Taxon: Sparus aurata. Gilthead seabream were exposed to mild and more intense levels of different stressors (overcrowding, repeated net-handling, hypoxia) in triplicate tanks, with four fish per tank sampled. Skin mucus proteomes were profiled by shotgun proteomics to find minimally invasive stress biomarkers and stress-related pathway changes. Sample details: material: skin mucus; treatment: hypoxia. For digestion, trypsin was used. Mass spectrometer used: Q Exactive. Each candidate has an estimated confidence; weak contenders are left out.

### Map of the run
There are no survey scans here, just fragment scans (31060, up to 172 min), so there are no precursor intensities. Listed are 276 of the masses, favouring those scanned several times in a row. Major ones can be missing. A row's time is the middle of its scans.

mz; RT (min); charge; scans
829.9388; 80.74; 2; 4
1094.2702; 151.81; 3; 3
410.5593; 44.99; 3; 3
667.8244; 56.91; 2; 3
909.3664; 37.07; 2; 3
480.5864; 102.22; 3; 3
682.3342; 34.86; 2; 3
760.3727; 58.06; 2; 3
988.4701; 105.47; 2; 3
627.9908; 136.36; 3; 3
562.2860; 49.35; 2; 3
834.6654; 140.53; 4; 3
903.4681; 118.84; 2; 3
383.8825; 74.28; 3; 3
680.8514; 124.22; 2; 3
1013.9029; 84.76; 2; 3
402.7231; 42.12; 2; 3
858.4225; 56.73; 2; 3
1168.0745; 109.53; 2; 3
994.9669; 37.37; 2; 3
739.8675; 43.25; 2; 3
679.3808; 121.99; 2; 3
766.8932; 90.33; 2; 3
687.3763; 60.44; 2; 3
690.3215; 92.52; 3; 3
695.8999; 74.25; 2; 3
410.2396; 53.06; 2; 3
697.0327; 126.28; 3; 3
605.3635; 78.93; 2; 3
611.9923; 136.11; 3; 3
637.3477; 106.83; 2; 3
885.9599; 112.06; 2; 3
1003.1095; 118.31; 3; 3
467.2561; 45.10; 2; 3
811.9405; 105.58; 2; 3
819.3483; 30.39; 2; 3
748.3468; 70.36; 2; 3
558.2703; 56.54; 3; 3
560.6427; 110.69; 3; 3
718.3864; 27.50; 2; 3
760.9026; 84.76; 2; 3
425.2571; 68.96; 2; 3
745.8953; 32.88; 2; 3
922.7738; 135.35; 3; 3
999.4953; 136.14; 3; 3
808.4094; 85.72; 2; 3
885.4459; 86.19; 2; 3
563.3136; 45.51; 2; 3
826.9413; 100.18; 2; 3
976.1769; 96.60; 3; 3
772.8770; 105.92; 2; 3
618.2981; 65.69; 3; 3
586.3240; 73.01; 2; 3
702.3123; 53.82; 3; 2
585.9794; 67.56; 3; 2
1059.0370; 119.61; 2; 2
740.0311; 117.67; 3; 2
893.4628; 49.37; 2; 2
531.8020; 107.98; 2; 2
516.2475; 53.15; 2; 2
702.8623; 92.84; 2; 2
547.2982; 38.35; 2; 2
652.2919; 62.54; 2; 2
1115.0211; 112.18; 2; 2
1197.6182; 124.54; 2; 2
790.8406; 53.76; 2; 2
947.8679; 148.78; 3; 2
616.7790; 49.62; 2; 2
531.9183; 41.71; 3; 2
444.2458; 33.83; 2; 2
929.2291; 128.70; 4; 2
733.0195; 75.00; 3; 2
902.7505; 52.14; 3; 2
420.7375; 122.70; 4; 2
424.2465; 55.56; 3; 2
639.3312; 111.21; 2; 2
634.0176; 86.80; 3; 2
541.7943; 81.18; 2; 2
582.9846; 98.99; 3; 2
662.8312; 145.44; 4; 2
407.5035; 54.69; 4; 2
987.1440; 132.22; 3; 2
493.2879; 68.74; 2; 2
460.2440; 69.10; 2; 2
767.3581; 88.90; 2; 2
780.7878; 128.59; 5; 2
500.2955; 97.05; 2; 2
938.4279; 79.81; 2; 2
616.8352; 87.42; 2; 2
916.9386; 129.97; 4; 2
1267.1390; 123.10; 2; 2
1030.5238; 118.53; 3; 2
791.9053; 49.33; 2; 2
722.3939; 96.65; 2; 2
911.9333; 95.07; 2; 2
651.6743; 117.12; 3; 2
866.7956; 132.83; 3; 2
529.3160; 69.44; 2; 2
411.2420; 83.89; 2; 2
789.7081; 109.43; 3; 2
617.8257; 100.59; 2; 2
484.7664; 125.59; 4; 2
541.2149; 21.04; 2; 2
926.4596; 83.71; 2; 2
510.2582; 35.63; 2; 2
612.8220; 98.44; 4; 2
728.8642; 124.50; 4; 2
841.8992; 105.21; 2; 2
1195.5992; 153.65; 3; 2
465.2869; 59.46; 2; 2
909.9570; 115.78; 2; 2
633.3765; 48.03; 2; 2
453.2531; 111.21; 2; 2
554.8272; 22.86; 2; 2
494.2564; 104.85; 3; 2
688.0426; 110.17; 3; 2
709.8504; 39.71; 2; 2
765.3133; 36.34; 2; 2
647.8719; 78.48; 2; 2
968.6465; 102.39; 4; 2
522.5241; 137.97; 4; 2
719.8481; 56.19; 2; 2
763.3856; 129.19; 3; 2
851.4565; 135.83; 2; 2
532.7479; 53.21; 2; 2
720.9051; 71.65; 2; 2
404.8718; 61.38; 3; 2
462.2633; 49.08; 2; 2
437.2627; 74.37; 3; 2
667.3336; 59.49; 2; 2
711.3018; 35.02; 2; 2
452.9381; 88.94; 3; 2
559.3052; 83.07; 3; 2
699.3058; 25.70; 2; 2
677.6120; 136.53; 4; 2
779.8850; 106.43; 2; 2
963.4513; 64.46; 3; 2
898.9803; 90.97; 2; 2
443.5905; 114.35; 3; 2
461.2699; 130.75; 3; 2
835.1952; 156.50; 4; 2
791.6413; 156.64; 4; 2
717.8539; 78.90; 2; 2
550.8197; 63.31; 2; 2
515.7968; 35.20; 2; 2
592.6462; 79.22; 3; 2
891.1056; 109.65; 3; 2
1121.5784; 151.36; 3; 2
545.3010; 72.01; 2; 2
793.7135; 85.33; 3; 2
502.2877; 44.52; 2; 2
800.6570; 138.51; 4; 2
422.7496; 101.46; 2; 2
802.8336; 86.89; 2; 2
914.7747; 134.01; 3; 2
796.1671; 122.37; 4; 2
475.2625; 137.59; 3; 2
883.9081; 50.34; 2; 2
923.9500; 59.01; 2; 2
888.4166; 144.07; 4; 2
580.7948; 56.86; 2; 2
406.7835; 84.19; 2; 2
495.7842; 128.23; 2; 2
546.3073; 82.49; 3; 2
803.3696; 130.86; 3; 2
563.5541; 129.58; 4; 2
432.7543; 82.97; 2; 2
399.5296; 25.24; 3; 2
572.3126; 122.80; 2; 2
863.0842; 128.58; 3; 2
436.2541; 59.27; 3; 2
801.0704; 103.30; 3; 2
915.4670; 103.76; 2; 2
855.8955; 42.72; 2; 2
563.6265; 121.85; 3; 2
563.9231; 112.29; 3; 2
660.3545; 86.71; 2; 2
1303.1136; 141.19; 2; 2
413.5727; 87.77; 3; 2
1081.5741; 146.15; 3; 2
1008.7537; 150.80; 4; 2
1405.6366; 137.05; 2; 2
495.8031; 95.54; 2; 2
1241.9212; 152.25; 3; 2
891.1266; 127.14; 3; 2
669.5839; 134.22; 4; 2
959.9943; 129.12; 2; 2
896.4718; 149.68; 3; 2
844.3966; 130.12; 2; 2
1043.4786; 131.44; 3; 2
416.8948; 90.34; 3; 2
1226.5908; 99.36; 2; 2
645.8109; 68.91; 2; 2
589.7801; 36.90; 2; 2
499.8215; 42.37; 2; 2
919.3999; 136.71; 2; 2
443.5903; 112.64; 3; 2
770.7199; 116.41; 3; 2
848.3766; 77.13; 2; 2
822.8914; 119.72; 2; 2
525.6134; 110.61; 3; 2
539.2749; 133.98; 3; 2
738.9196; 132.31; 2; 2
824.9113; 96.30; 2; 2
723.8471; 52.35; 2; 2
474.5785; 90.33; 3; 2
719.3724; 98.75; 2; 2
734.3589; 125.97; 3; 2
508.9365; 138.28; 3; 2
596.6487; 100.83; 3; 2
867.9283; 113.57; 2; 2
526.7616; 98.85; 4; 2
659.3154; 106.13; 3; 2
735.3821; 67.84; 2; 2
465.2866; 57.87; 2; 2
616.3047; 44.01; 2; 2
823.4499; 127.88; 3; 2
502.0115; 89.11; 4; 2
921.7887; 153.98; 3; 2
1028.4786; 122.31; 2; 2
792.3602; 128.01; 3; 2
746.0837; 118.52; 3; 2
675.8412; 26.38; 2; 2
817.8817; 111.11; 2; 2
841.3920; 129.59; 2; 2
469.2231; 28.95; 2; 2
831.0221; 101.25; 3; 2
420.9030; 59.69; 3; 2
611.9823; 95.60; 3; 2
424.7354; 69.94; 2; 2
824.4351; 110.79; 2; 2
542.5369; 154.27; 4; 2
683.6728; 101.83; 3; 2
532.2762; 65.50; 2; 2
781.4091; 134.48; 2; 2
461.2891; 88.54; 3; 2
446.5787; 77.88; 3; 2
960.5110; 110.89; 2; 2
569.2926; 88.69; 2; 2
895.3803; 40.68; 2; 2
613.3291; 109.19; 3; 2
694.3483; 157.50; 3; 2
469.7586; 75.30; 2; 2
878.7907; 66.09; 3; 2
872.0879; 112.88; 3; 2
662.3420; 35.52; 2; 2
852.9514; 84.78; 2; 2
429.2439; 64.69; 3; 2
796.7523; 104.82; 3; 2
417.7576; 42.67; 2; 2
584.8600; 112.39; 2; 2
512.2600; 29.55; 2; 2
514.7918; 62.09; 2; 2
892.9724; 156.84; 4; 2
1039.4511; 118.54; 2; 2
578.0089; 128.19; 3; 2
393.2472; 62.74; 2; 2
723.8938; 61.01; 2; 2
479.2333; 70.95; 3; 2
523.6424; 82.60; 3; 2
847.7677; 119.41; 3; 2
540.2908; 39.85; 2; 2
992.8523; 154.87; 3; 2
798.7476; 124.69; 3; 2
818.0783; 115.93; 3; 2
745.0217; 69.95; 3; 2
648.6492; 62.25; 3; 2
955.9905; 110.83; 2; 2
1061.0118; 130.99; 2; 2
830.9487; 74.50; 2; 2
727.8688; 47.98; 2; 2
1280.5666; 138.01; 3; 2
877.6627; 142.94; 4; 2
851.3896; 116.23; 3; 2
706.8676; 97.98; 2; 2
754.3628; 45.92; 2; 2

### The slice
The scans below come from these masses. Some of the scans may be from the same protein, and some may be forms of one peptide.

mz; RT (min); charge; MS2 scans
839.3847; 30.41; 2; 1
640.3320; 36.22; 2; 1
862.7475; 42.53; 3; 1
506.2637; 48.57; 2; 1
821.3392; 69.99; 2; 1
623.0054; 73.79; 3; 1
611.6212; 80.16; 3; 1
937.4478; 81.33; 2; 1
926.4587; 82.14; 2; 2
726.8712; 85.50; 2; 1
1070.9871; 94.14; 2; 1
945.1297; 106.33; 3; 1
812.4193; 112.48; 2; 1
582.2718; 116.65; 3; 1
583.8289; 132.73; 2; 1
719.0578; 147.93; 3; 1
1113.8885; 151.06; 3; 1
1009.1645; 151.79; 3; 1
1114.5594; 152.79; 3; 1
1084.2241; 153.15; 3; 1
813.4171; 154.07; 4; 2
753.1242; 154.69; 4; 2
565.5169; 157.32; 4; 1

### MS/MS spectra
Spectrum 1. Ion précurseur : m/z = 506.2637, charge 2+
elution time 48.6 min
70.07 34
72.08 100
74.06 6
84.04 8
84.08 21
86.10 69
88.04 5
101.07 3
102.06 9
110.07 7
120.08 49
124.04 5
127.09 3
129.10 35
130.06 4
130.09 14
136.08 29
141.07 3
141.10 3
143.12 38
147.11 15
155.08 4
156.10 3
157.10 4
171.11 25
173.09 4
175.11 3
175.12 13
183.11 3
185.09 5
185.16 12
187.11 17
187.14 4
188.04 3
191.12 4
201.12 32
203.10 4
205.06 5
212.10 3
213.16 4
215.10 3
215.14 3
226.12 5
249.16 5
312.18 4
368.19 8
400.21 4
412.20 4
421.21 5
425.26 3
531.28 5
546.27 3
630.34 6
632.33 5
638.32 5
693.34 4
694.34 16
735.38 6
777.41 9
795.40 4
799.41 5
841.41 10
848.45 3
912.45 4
What each peak is:
y1 +K	147.11
y6	694.34
y7 +F	841.41
y7^2	421.21
y8 +A	912.45
b2 +VA	171.11
y1-18	129.10
y1-17	130.09
y6-64	630.34
y7-64	777.41
y7-18^2	412.20
y8-64	848.45
a2	143.12
imm(V)	72.08
imm(T)	74.06
imm(E-18)	84.04
imm(K-17)	84.08
imm(L/I)	86.10
imm(E)	102.06
imm(F)	120.08
Call: VAFGTM[Oxidation]LEK, 0.99

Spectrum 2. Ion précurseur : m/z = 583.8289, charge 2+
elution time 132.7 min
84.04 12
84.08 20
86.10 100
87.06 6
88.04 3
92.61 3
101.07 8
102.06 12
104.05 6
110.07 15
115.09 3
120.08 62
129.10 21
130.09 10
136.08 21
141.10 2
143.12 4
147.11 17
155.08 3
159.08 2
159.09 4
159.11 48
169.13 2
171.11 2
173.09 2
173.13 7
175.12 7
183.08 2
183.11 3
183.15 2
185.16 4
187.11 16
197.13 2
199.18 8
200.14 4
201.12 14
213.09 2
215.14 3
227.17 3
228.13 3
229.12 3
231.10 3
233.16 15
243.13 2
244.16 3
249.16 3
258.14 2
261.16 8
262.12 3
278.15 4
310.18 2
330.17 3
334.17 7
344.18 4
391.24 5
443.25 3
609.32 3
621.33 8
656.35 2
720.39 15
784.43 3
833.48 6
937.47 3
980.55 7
What each peak is:
y1 +K	147.11
y2 +M	278.15
y3 +L	391.24
y5 +TE	621.33
y6 +V	720.39
y7 +L	833.48
y8 +F	980.55
b2 +SV	187.11
b3 +F	334.17
y1-18	129.10
y1-17	130.09
a2	159.11
VT-28 internal	173.13
VT-18 internal	183.11
VT internal	201.12
TE-18 internal	213.09
EL-28 internal	215.14
TE internal	231.10
FL-28 internal	233.16
EL internal	243.13
FL internal	261.16
VTE internal	330.17
TEL internal	344.18
LVTE internal	443.25
imm(E-18)	84.04
imm(K-17)	84.08
imm(L/I)	86.10
imm(E)	102.06
imm(M)	104.05
imm(F)	120.08
Call: SVFLVTELMK, 0.99

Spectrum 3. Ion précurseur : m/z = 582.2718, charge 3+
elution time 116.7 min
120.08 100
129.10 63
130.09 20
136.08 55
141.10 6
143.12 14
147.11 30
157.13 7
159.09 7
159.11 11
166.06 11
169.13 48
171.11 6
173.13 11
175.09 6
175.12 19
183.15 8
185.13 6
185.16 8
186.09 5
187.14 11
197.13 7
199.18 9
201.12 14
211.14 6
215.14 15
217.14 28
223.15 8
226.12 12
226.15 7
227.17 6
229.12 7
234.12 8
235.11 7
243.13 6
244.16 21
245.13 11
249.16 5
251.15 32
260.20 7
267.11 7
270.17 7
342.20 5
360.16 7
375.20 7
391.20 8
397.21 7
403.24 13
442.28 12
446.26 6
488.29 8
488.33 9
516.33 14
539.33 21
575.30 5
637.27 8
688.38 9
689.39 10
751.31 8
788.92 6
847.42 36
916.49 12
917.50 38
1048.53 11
What each peak is:
y1 +K	147.11
y2 +P	244.16
y3 +M	375.20
y5 +DM[Oxidation]	637.27
y6 +N	751.31
b3 +RVF	403.24
b4 +I	516.33
b7 +TDD	847.42
y1-18	129.10
y1-17	130.09
y2-18	226.15
b2-17^2	120.08
a4	488.33
Call: RVFITDDFNDM[Oxidation]MPK, 0.55; RVFITDDFNDMM[Oxidation]PK, 0.40

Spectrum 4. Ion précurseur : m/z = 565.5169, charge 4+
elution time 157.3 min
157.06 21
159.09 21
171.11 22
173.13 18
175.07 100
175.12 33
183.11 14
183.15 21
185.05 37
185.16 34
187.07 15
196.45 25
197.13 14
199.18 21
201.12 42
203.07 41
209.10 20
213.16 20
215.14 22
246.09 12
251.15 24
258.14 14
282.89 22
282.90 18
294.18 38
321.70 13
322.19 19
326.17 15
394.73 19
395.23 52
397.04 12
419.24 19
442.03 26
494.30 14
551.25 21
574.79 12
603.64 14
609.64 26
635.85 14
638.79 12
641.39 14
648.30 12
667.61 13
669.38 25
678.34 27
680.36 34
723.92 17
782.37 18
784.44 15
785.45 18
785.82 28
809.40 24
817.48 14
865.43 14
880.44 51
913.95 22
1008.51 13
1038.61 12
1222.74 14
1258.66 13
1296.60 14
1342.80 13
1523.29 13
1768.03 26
What each peak is:
y2 +FK	294.18
y3 +T	395.23
y4 +V	494.30
y6 +GE	680.36
y7 +E	809.40
y8 +A	880.44
y11^2 +HFM	648.30
y15^2	865.43
y16^2 +P	913.95
y16^3	609.64
b2 +DS	203.07
b10^2	551.25
b2-18	185.05
a2	175.07
LAH internal	322.19
PLAH internal	419.24
PLAHIH internal	669.38
Call: DSDDPLAHIHFMAEGEVTFK, 0.99

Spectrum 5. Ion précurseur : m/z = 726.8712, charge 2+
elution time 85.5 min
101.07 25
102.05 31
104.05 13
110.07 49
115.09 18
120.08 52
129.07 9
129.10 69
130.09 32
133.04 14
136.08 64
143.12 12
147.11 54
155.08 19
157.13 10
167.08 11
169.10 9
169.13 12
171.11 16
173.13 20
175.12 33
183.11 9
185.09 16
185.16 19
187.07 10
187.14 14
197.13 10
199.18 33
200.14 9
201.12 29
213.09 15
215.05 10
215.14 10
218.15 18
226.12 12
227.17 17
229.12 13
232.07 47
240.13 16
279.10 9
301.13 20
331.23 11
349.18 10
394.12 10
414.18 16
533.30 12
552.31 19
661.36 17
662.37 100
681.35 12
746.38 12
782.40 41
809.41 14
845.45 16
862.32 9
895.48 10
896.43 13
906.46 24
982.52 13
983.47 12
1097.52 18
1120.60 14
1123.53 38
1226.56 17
What each peak is:
y1 +R	175.12
y3 +SS	349.18
y5 +AL	533.30
y7 +FE	809.41
y9 +SS	983.47
y10 +N	1097.52
y11 +E	1226.56
b2 +LL	227.17
a2	199.18
imm(E)	102.05
imm(F)	120.08
Call: LLENSSFEALSSR, 0.99
Another precursor seems to contribute: YHSSQSGDETTSLTEYLTR, 3+, precursor 725.67. Ions: b2 301.13, y4 552.31, y5 681.35, y6 782.40, b8 862.32

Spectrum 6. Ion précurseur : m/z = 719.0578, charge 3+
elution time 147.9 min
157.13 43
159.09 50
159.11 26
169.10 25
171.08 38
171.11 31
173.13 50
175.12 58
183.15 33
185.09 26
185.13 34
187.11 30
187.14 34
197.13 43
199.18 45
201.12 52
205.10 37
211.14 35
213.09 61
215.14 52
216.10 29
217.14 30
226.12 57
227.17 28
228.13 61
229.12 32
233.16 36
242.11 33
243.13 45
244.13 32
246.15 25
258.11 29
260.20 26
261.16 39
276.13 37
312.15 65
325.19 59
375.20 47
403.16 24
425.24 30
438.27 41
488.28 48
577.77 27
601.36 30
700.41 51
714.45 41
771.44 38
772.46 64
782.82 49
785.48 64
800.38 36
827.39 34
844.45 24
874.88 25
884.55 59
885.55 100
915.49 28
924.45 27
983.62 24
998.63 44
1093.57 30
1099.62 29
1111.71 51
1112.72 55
What each peak is:
y2 +NK	261.16
y3 +N	375.20
y4 +L	488.28
y5 +I	601.36
y6 +L	714.45
y7 +A	785.48
y8 +V	884.55
y9 +V	983.62
b2 +EL	243.13
y2-17	244.13
a2	215.14
Call: ELEQEVSGGATAVVALILNNK, 0.90

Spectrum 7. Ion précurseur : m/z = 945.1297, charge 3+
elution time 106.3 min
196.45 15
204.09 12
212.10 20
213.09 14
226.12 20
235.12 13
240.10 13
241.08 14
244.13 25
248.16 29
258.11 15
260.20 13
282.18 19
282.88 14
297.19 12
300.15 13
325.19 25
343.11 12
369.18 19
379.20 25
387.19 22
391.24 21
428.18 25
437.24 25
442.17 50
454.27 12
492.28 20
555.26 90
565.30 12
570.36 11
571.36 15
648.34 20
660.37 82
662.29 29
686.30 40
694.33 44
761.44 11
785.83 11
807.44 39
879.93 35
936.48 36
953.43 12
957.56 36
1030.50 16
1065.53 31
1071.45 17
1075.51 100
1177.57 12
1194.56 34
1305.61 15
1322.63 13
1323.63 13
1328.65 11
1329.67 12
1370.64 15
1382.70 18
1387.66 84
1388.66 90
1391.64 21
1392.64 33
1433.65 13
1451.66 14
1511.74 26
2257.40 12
What each peak is:
y2 +TK	248.16
y3 +M	379.20
y4 +L	492.28
y6 +PA	660.37
y7 +F	807.44
y8 +E	936.48
y9 +E	1065.53
y10 +E	1194.56
y11 +Q	1322.63
y12 +E	1451.66
y15^2 +PPL	879.93
b3 +AAT	244.13
b7	648.34
b11	1075.51
b14 +PPL	1382.70
b15 +E	1511.74
y12-18	1433.65
b3-18	226.12
b4-18	325.19
PAL internal	282.18
PNTD internal	428.18
PPLE internal	437.24
PPLEQ internal	565.30
PHPNTD internal	662.29
PPLEQE internal	694.33
y11 iso1	1323.63
Call: AATVAPHPNTDPPLEQEEEFPALMTK, 0.99

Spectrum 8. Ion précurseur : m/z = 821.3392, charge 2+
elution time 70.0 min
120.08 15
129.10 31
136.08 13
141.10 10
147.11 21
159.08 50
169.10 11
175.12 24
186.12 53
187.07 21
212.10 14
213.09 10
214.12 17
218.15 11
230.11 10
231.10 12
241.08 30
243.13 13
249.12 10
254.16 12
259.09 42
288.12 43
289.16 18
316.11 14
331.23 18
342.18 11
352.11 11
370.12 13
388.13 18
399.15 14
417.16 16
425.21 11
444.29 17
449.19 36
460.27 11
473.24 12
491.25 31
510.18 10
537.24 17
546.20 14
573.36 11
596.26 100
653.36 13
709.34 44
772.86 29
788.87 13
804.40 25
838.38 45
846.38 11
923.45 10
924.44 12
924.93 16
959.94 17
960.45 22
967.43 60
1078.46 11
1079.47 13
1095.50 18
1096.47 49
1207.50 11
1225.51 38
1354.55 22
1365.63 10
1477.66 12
What each peak is:
y1 +R	175.12
y2 +N	289.16
y3 +C[Carbamidomethyl]	449.19
y4 +F	596.26
y5 +I	709.34
y6 +E	838.38
y7 +E	967.43
y8 +E	1096.47
y9 +E	1225.51
y10 +E	1354.55
b2 +TG	159.08
b3 +E	288.12
b4 +E	417.16
b5 +E	546.20
y8-18	1078.46
y9-18	1207.50
b4-18	399.15
GE internal	187.07
EE-28 internal	231.10
EE-18 internal	241.08
EI internal	243.13
EE internal	259.09
GEE internal	316.11
EEE-18 internal	370.12
EEE internal	388.13
imm(F)	120.08
y8-18 iso1	1079.47
Call: TGEEEEEEIFC[Carbamidomethyl]NR, 0.99

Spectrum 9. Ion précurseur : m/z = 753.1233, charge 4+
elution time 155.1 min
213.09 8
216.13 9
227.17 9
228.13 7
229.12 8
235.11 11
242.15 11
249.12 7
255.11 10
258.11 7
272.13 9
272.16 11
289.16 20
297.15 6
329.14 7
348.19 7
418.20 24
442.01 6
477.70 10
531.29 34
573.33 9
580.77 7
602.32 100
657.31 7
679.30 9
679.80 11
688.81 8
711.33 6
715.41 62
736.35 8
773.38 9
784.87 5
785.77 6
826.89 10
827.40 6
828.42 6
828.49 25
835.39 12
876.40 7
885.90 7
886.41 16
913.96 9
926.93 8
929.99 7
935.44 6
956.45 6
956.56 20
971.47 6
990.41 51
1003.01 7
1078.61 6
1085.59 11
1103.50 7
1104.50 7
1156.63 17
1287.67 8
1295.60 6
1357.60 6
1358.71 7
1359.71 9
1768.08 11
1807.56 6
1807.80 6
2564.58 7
What each peak is:
y2 +NR	289.16
y3 +E	418.20
y4 +L	531.29
y5 +A	602.32
y6 +I	715.41
y7 +L	828.49
y8 +Q	956.56
y9 +E	1085.59
y10 +A	1156.63
y11 +M	1287.67
y12 +A	1358.71
b6	657.31
b9 +MSD	990.41
b10 +L	1103.50
b11^2 +G	580.77
y2-17	272.13
b2-18	213.09
b13-18	1357.60
b13-18^2	679.30
b13-17^2	679.80
b14-17^2	736.35
SK internal	216.13
LI internal	227.17
DL internal	229.12
YA internal	235.11
QL internal	242.15
EQ internal	258.11
AEQ internal	329.14
LYA internal	348.19
b10 iso1	1104.50
y12 iso1	1359.71
Call: [Acetyl]-STSKPNMSDLGQSLYAMAEQLIALENR, 0.99

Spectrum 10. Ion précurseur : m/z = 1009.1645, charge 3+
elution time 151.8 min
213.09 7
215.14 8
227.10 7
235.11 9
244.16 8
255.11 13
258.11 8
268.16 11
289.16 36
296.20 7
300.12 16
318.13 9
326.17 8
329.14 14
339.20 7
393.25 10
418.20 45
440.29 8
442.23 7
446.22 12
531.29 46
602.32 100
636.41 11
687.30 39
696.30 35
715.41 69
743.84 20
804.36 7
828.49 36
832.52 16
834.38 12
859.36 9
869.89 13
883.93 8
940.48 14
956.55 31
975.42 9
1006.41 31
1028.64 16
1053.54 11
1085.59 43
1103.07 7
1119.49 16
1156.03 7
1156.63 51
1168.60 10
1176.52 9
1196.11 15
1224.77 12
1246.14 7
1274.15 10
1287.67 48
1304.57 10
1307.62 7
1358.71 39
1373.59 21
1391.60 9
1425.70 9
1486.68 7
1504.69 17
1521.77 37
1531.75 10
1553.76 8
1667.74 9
Against scan 9, this peptide measures about 16.01 Da heavier. Shared peaks include scan 9's y5, y6, y7, y8, y9, y10, y11 and y12. Shifted by that mass: scan 9's b9 to 1006.41, b10 to 1119.49.
What each peak is:
y2 +NR	289.16
y3 +E	418.20
y4 +L	531.29
y5 +A	602.32
y6 +I	715.41
y7 +L	828.49
y8 +Q	956.55
y9 +E	1085.59
y10 +A	1156.63
y11 +M	1287.67
y12 +A	1358.71
y13 +Y	1521.77
b3 +[Acetyl]-STS	318.13
b4 +K	446.22
b7 +PNM[Oxidation]	804.36
b9 +SD	1006.41
b10 +L	1119.49
b11 +G	1176.52
b12 +Q	1304.57
b13 +S	1391.60
b13^2	696.30
b14 +L	1504.69
b15 +Y	1667.74
b15^2	834.38
b16^2 +A	869.89
b21^2	1156.03
b2-18	213.09
b3-18	300.12
b13-18	1373.59
b13-18^2	687.30
b14-18	1486.68
b14-18^2	743.84
YA internal	235.11
EQ internal	258.11
AEQ internal	329.14
AEQL internal	442.23
Call: [Acetyl]-STSKPNM[Oxidation]SDLGQSLYAMAEQLIALENR, 0.90

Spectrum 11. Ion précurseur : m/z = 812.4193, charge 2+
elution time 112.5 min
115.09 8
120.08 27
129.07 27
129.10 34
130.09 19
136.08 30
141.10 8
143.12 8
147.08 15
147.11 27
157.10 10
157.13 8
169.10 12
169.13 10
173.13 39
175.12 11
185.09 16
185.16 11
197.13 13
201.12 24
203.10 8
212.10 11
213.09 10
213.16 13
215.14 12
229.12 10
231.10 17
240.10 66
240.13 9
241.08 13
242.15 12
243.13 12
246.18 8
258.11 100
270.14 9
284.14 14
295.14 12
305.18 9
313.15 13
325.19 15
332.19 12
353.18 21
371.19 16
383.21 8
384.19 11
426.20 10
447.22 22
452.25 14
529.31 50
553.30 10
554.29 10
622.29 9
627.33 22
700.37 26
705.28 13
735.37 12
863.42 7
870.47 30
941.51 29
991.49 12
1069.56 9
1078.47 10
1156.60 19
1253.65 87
What each peak is:
y1 +K	147.11
y3 +GT	305.18
y4 +F	452.25
y5 +T	553.30
y6 +F	700.37
y8 +GI	870.47
y9 +A	941.51
y10 +Q	1069.56
y11 +S	1156.60
y12 +P	1253.65
y12^2	627.33
b2 +EQ	258.11
b3 +L	371.19
y1-18	129.10
y1-17	130.09
b2-18	240.10
b2-17	241.08
b3-18	353.18
AG internal	129.07
PS-28 internal	157.10
PS internal	185.09
QL internal	242.15
PSQ-18 internal	295.14
PSQ internal	313.15
PSQA internal	384.19
PSQAGI internal	554.29
imm(F)	120.08
Call: EQLPSQAGIFTFGTK, 0.99

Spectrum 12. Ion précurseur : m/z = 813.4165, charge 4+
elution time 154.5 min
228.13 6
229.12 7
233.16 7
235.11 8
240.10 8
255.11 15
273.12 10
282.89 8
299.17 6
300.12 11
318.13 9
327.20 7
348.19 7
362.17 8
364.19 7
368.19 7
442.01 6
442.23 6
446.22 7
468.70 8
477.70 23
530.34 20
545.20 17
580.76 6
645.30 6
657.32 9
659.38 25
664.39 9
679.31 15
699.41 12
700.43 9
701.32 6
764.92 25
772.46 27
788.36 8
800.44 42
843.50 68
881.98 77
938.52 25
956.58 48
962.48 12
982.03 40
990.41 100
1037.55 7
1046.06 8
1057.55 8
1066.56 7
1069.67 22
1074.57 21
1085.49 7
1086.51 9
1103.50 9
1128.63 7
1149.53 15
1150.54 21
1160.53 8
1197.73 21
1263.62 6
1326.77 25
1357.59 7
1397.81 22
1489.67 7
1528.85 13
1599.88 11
Relative to scan 9, this peptide measures about 241.17 Da heavier. Recurring here: that scan's b6, b9, b10 and b11^2. Shifted by that mass: scan 9's y2 to 530.34 (y4 here), y3 to 659.38 (y5 here), y4 to 772.46 (y6 here), y5 to 843.50 (y7 here), y6 to 956.58 (y8 here).
What each peak is:
y4	530.34
y5 +E	659.38
y6 +L	772.46
y7 +A	843.50
y8 +I	956.58
y9 +L	1069.67
y10 +Q	1197.73
y11 +E	1326.77
y12 +A	1397.81
y12^2	699.41
y13 +M	1528.85
y13^2	764.92
y14 +A	1599.88
y14^2	800.44
y15^2 +Y	881.98
y16^2 +L	938.52
y17^2 +S	982.03
y18^2 +Q	1046.06
y19^2 +G	1074.57
b3 +[Acetyl]-STS	318.13
b4 +K	446.22
b6 +PN	657.32
b7 +M	788.36
b9 +SD	990.41
b10 +L	1103.50
b11 +G	1160.53
b11^2	580.76
y18-17^2	1037.55
b3-18	300.12
b10-18	1085.49
b13-18	1357.59
b13-18^2	679.31
DL internal	229.12
YA internal	235.11
GQS-18 internal	255.11
GQS internal	273.12
LGQ internal	299.17
LYA internal	348.19
SLY internal	364.19
AEQL internal	442.23
PNMSD internal	545.20
Call: [Acetyl]-STSKPNMSDLGQSLYAMAEQLIALENRLK, 0.99

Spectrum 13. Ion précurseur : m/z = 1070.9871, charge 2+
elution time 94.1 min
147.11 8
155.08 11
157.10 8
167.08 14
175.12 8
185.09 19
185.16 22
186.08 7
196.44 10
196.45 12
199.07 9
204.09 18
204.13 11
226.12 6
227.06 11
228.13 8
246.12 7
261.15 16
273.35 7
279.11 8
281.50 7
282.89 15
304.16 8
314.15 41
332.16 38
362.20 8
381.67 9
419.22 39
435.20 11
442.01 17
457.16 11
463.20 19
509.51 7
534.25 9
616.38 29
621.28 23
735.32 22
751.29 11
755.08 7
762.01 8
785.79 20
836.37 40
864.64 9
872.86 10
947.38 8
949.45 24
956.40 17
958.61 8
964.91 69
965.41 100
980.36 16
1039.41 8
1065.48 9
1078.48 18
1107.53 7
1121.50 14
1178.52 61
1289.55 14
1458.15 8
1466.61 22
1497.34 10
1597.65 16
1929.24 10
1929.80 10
What each peak is:
y1 +K	147.11
y2 +G	204.13
y3 +G	261.15
y4 +T	362.20
y5 +G	419.22
y6 +D	534.25
y7 +S	621.28
y8 +N	735.32
y9 +T	836.37
y10 +I	949.45
y12 +GD	1121.50
y13 +G	1178.52
y15 +C[Carbamidomethyl]Q	1466.61
y16 +M	1597.65
y17^2 +F	872.86
y19^2 +PS	964.91
y14-17	1289.55
y19-17^2	956.40
a2	185.16
PS-28 internal	157.10
PS-18 internal	167.08
PS internal	185.09
FM internal	279.11
PSF-18 internal	314.15
PSF internal	332.16
PSFM internal	463.20
PSFMC[Carbamidomethyl]Q internal	751.29
y19^2 iso1	965.41
Call: VIPSFMC[Carbamidomethyl]QGGDITNSDGTGGK, 0.99

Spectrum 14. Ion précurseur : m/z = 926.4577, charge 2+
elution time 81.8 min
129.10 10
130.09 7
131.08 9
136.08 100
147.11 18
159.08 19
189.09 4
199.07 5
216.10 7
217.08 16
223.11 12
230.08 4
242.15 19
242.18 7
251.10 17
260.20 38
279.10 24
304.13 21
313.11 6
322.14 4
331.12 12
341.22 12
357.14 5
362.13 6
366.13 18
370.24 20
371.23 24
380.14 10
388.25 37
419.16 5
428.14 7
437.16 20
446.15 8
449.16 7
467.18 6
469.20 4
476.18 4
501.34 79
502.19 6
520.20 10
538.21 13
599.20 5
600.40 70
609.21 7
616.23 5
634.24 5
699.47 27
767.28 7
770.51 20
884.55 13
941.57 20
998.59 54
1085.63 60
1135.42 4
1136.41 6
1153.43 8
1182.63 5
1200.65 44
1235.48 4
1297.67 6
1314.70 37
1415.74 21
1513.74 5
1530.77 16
What each peak is:
y1 +K	147.11
y2 +L	260.20
y3 +Q	388.25
y4 +L	501.34
y5 +V	600.40
y6 +V	699.47
y7 +A	770.51
y8 +N	884.55
y9 +G	941.57
y10 +G	998.59
y11 +S	1085.63
y12 +D	1200.65
y13 +N	1314.70
y14 +T	1415.74
y15 +D	1530.77
b2 +AS	159.08
b3 +Y	322.14
b4 +D	437.16
b5 +T	538.21
b7 +ND	767.28
b12	1153.43
y1-18	129.10
y1-17	130.09
y2-18	242.18
y3-18	370.24
y3-17	371.23
y12-18	1182.63
y13-17	1297.67
y15-17	1513.74
b3-18	304.13
b4-18	419.16
b5-18	520.20
b6-18	634.24
b12-18	1135.42
b12-17	1136.41
b13-17	1235.48
a2	131.08
DT-28 internal	189.09
DT-18 internal	199.07
TN internal	216.10
DT internal	217.08
SY-28 internal	223.11
ND internal	230.08
LQ internal	242.15
SY internal	251.10
YD internal	279.10
DTN-18 internal	313.11
DTN internal	331.12
VLQ internal	341.22
YDT-18 internal	362.13
SYD internal	366.13
YDT internal	380.14
DTND internal	446.15
SYDT internal	467.18
imm(Y)	136.08
Call: ASYDTNDSGGNAVVLQLK, 0.99

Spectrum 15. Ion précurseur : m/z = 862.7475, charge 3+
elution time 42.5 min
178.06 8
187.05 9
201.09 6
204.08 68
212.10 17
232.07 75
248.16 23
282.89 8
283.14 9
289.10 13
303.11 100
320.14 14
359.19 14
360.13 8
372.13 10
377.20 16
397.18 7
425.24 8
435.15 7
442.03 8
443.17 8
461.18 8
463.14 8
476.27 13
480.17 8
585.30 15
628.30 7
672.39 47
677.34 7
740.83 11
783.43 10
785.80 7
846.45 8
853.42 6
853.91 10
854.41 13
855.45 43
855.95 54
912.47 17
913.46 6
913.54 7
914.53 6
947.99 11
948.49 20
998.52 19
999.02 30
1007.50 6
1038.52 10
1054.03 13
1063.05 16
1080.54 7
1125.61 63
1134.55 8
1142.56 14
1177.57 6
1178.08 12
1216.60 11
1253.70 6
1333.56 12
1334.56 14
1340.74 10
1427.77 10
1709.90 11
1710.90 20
What each peak is:
y2 +TK	248.16
y3 +E	377.20
y4 +V	476.27
y6 +PV	672.39
y10	1125.61
y11 +K	1253.70
y12 +S	1340.74
y13 +S	1427.77
y16 +PNA	1709.90
y16^2	855.45
y17^2 +N	912.47
y18^2 +A	947.99
y19^2 +T	998.52
y21^2 +C[Carbamidomethyl]Q	1142.56
y22^2 +A	1178.08
b2 +C[Carbamidomethyl]A	232.07
b3 +A	303.11
b4 +C[Carbamidomethyl]	463.14
y3-18	359.19
y7-17	783.43
y16-18^2	846.45
y20-17^2	1054.03
a2	204.08
a4	435.15
NP internal	212.10
ANP internal	283.14
C[Carbamidomethyl]Q internal	289.10
AC[Carbamidomethyl]Q internal	360.13
ANPN internal	397.18
PVVE internal	425.24
AC[Carbamidomethyl]QT internal	461.18
PNASSK internal	585.30
y16^2 iso1	855.95
y18^2 iso1	948.49
y19^2 iso1	999.02
y16 iso1	1710.90
Call: C[Carbamidomethyl]AAC[Carbamidomethyl]QTANPNASSKPDIQPVVETK, 0.99

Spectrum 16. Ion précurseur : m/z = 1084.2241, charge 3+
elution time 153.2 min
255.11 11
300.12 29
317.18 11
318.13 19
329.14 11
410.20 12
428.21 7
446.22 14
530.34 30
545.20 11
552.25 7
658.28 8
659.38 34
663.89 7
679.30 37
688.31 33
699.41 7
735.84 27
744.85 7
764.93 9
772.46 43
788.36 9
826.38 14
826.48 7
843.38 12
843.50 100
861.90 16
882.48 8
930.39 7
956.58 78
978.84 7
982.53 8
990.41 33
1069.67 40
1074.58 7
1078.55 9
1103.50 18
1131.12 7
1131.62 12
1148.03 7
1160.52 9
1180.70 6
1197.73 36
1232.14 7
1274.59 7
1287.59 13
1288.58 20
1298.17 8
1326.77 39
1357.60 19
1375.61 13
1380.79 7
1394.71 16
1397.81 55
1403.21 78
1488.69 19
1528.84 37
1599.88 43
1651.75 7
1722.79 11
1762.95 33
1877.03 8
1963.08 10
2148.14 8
The same neutral mass as scan 12, at another charge. Recurring here: scan 12's y10, y11, y12, y12^2, y13, y13^2, y14 and y19^2.
What each peak is:
y4	530.34
y5 +E	659.38
y6 +L	772.46
y7 +A	843.50
y8 +I	956.58
y9 +L	1069.67
y10 +Q	1197.73
y11 +E	1326.77
y11^2	663.89
y12 +A	1397.81
y12^2	699.41
y13 +M	1528.84
y13^2	764.93
y14 +A	1599.88
y15 +Y	1762.95
y19	2148.14
y19^2	1074.58
y20^2 +L	1131.12
y22^2 +SD	1232.14
y25^2 +PNM	1403.21
b3 +[Acetyl]-STS	318.13
b4 +K	446.22
b7 +PNM	788.36
b9 +SD	990.41
b10 +L	1103.50
b10^2	552.25
b11 +G	1160.52
b12 +Q	1288.58
b13 +S	1375.61
b13^2	688.31
b14 +L	1488.69
b14^2	744.85
b15 +Y	1651.75
b15^2	826.38
b16 +A	1722.79
b16^2	861.90
b21^2	1148.03
y7-17	826.48
y10-17	1180.70
y12-17	1380.79
y25-17^2	1394.71
b3-18	300.12
b4-18	428.21
b13-18	1357.60
b13-18^2	679.30
b14-18^2	735.84
parent-17^3	1078.55
TSK internal	317.18
AEQ internal	329.14
PNMSD internal	545.20
PNMSDL internal	658.28
y20^2 iso1	1131.62
Call: [Acetyl]-STSKPNMSDLGQSLYAMAEQLIALENRLK, 0.99

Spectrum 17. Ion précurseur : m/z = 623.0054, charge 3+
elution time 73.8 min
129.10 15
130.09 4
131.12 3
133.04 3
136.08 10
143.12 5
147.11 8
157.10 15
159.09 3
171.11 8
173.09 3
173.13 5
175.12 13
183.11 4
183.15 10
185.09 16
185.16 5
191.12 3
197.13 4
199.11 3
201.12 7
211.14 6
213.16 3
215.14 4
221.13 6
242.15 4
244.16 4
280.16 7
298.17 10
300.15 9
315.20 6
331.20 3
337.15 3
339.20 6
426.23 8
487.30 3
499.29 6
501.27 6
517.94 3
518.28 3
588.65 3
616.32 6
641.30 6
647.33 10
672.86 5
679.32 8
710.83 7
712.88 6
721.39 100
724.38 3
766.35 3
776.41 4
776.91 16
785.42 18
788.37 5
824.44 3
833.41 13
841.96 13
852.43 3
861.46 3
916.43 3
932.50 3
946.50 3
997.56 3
What each peak is:
y1 +R	175.12
y8^2	501.27
y10^2 +TE	616.32
y11^2 +L	672.86
y12^2 +P	721.39
y13^2 +Q	785.42
y14^2 +L	841.96
b2 +SP	185.09
b3 +L	298.17
b4 +Q	426.23
y12-17^2	712.88
y13-18^2	776.41
y13-17^2	776.91
b3-18	280.16
a2	157.10
PL-28 internal	183.15
LT-18 internal	197.13
PL internal	211.14
LT internal	215.14
LQ internal	242.15
PLQ internal	339.20
Call: SPLQPLTEAETQQLRR, 0.90

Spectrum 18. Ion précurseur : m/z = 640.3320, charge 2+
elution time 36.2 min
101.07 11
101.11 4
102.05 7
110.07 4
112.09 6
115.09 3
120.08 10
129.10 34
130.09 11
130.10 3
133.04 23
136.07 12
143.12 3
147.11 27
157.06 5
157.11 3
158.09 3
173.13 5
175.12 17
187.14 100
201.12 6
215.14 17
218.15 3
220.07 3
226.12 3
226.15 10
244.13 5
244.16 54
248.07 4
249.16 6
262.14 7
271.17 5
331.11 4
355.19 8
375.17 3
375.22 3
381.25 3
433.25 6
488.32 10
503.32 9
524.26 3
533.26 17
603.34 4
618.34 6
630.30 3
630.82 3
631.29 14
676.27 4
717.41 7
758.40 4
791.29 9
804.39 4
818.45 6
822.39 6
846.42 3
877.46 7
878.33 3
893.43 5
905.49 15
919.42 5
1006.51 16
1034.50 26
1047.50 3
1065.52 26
What each peak is:
y1 +K	147.11
y2 +D	262.14
y3 +L	375.22
y4 +K	503.32
y5 +D	618.34
y6 +V	717.41
y7 +T	818.45
y8 +S	905.49
y9 +C[Carbamidomethyl]	1065.52
y9^2	533.26
b2 +TI	215.14
b3 +C[Carbamidomethyl]	375.17
y1-18	129.10
y1-17	130.09
y2-18	244.13
y9-18	1047.50
y9-18^2	524.26
a2	187.14
TV-28 internal	173.13
TV internal	201.12
C[Carbamidomethyl]S-28 internal	220.07
C[Carbamidomethyl]S internal	248.07
imm(K)	101.11
imm(C(cam))	133.04
Call: TIC[Carbamidomethyl]STVDKLDK, 0.99

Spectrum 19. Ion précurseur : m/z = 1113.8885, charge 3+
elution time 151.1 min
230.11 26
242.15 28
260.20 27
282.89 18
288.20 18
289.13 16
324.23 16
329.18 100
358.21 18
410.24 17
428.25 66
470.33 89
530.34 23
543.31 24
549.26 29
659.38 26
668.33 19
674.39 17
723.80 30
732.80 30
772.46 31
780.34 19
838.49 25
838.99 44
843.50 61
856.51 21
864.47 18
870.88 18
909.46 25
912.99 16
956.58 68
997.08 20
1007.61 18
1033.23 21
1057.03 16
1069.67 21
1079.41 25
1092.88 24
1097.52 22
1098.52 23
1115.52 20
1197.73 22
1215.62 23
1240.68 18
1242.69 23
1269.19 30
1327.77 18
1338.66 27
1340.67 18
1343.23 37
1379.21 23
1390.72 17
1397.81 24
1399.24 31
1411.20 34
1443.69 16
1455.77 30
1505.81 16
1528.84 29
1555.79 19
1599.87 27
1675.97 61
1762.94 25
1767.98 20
Relative to scan 16, this peptide measures about 88.99 Da heavier. The peaks in common include that scan's y7, y8, y9, y10, y12, y13, y14 and y15.
What each peak is:
y2 +LK	260.20
y4 +NR	530.34
y5 +E	659.38
y6 +L	772.46
y7 +A	843.50
y8 +I	956.58
y9 +L	1069.67
y10 +Q	1197.73
y12 +AE	1397.81
y13 +M	1528.84
y14 +A	1599.87
y15 +Y	1762.94
QSL internal	329.18
Call: MSTSKPNMSDLGQSLYAMAEQLIALENRLK, 0.90

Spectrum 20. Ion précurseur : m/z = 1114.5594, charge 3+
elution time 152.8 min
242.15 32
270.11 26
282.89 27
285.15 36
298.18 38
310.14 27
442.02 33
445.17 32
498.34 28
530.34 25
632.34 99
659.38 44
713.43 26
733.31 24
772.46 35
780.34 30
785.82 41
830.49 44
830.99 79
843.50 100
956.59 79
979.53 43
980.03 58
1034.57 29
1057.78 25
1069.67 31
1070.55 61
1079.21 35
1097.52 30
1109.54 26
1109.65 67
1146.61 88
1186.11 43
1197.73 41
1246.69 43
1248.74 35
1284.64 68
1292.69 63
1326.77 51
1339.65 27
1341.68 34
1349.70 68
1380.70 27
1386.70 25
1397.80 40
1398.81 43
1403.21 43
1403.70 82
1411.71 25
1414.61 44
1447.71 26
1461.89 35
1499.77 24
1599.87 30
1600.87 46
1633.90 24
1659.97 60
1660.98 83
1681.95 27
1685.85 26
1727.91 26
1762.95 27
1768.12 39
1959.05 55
What each peak is:
y4	530.34
y5 +E	659.38
y6 +L	772.46
y7 +A	843.50
y8 +I	956.59
y9 +L	1069.67
y10 +Q	1197.73
y11 +E	1326.77
y12 +A	1397.80
y14 +AM	1599.87
y15 +Y	1762.95
y25^2	1403.70
b14^2	733.31
y12 iso1	1398.81
y14 iso1	1600.87
Call: MSTSKPN[Deamidated]MSDLGQSLYAMAEQLIALENRLK with an M+1 precursor, 0.65; MSTSKPNMSDLGQ[Deamidated]SLYAMAEQLIALENRLK with an M+1 precursor, 0.15; MSTSKPNMSDLGQSLYAMAEQLIALENRLK with an M+2 precursor, 0.05

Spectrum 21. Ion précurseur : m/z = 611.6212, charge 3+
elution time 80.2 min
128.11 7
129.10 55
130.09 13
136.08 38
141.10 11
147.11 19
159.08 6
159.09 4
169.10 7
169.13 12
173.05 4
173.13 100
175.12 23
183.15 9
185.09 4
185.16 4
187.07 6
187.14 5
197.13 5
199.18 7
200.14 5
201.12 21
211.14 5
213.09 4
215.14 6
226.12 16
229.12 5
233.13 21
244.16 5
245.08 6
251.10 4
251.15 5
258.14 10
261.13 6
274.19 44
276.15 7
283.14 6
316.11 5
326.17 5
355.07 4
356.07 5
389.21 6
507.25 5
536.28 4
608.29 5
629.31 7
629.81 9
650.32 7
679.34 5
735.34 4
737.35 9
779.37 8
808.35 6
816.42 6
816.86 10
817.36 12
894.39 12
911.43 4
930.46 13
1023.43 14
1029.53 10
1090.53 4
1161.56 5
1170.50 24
What each peak is:
y1 +R	175.12
y2 +V	274.19
y3 +D	389.21
y4 +F	536.28
y5 +N	650.32
y6 +E	779.37
y7 +D	894.39
y8 +E	1023.43
y9 +F	1170.50
y12^2 +GNK	735.34
y13^2 +Y	816.86
b2 +SI	201.12
y13-17^2	808.35
a2	173.13
ED internal	245.08
imm(Y)	136.08
y13^2 iso1	817.36
Call: SIYGNKFEDENFDVR, 0.99

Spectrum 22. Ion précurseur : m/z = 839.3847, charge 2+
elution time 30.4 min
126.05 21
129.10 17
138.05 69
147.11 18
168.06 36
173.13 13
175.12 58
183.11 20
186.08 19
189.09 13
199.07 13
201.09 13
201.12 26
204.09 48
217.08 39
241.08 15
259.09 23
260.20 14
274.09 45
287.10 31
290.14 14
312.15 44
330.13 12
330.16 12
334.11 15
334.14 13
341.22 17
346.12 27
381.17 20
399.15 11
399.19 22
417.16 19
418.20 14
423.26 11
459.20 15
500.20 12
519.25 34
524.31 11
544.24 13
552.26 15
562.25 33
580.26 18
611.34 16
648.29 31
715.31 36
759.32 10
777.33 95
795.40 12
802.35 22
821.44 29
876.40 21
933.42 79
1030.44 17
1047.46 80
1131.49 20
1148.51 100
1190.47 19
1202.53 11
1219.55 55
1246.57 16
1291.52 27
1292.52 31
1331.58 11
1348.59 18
What each peak is:
y1 +R	175.12
y2 +D	290.14
y3 +Q	418.20
y4 +T	519.25
y5 +E	648.29
y6 +E	777.33
y7 +V	876.40
y8 +G	933.42
y9 +N	1047.46
y10 +T	1148.51
y11 +A	1219.55
y12 +E	1348.59
b2 +LS	201.12
b3 +E	330.16
b4 +E	459.20
b8	802.35
y6-18	759.32
y9-17	1030.44
y10-17	1131.49
y11-17	1202.53
y12-17	1331.58
b2-18	183.11
b3-18	312.15
a2	173.13
SE-28 internal	189.09
SE-18 internal	199.07
EA internal	201.09
SE internal	217.08
EE-18 internal	241.08
EE internal	259.09
EEA internal	330.13
SEE internal	346.12
SEEA internal	417.16
Call: LSEEATNGVEETQDR, 0.99

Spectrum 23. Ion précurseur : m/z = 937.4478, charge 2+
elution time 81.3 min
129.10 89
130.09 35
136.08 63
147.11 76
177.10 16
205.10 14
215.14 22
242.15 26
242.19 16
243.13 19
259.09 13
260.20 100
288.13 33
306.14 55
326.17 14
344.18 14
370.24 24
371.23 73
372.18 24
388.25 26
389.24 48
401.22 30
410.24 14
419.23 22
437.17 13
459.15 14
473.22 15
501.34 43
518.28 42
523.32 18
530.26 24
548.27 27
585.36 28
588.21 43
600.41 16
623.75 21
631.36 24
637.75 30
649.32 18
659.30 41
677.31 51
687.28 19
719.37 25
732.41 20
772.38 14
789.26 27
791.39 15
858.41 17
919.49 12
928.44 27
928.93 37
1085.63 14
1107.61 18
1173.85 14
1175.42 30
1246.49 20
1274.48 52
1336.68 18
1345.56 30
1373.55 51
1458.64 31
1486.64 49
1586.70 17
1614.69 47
Compared with scan 14, the neutral mass is about 21.98 Da heavier. The peaks in common include that scan's b4, y1, y2, y3, y4, y5 and y11. Shifted by that mass: that scan's b7 to 789.26, b12 to 1175.42, y13 to 1336.68.
What each peak is:
y1 +K	147.11
y2 +L	260.20
y3 +Q	388.25
y4 +L	501.34
y5 +V	600.41
y11	1085.63
y13 +ND[Cation:Na]	1336.68
y14^2 +T	719.37
y16^2 +YD	858.41
b4	437.17
b7 +TND[Cation:Na]	789.26
b12	1175.42
b13 +V	1274.48
b14 +V	1373.55
b15 +L	1486.64
b16 +Q	1614.69
y1-18	129.10
y1-17	130.09
y2-18	242.19
y3-18	370.24
y3-17	371.23
a13	1246.49
a14	1345.56
a15	1458.64
a16	1586.70
parent-18^2	928.44
parent-17^2	928.93
LQ internal	242.15
imm(Y)	136.08
Call: ASYDTNDSGGNAVVLQLK, carrying a sodium ion in place of a proton (+21.982 Da) at an undetermined site, 0.90

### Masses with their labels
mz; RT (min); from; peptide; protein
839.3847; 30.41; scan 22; LSEEATNGVEETQDR; RANBP2
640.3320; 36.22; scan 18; TIC[Carbamidomethyl]STVDKLDK; HARS1
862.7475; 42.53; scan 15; C[Carbamidomethyl]AAC[Carbamidomethyl]QTANPNASSKPDIQPVVETK; RANBP2
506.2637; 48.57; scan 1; VAFGTM[Oxidation]LEK; Complement C1q-like protein 4 (A0A671VUY3)
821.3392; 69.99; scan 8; TGEEEEEEIFC[Carbamidomethyl]NR; RANBP2
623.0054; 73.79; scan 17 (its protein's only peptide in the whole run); SPLQPLTEAETQQLRR; HOGA1 (rests on one peptide)
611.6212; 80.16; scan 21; SIYGNKFEDENFDVR; RANBP2
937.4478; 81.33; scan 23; ASYDTNDSGGNAVVLQLK + a sodium ion in place of a proton (+21.982 Da) (site open); a variant or close relative of Complement C1q-like protein 4 (A0A671VUY3)
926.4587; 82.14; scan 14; ASYDTNDSGGNAVVLQLK; a variant or close relative of Complement C1q-like protein 4 (A0A671VUY3)
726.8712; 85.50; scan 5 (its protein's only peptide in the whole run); LLENSSFEALSSR; MAF1 (rests on one peptide)
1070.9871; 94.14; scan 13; VIPSFMC[Carbamidomethyl]QGGDITNSDGTGGK; RANBP2
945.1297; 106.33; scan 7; AATVAPHPNTDPPLEQEEEFPALMTK; ZNF598
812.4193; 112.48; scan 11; EQLPSQAGIFTFGTK; RANBP2
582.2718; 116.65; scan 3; RVFITDDFNDM[Oxidation]MPK (site uncertain); HSP90B1
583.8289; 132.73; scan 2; SVFLVTELMK; RPS6KA3
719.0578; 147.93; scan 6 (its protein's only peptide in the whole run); ELEQEVSGGATAVVALILNNK; TAB1 (rests on one peptide)
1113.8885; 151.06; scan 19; MSTSKPNMSDLGQSLYAMAEQLIALENRLK; Complement C1q-like protein 4 (A0A671VUY3)
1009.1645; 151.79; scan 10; [Acetyl]-STSKPNM[Oxidation]SDLGQSLYAMAEQLIALENR; Complement C1q-like protein 4 (A0A671VUY3)
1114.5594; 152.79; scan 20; MSTSKPN[Deamidated]MSDLGQSLYAMAEQLIALENRLK with an M+1 precursor (uncertain); Complement C1q-like protein 4 (A0A671VUY3)
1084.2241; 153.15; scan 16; [Acetyl]-STSKPNMSDLGQSLYAMAEQLIALENRLK; Complement C1q-like protein 4 (A0A671VUY3)
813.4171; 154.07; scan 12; [Acetyl]-STSKPNMSDLGQSLYAMAEQLIALENRLK; Complement C1q-like protein 4 (A0A671VUY3)
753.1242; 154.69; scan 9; [Acetyl]-STSKPNMSDLGQSLYAMAEQLIALENR; Complement C1q-like protein 4 (A0A671VUY3)
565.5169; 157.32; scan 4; DSDDPLAHIHFMAEGEVTFK; HSP90B1

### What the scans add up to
- Scans 1, 9, 10, 12, 14, 16, 19, 20 and 23: 5 peptides of Complement C1q-like protein 4 (LOC115589657, A0A671VUY3) or of its close relatives.
- Scans 3 and 4: 2 peptides of Endoplasmin (HSP90B1, A0A671XH81). These scans cover residues 370-389 and 420-433 of its 840 residues.
- Scans 8, 11, 13, 15, 21 and 22: 6 peptides of E3 SUMO-protein ligase RanBP2 (RANBP2, A0A671X3V7). These scans cover residues 698-712, 1137-1151, 1233-1245, 1402-1425 and 2984-3019 of its 3092 residues.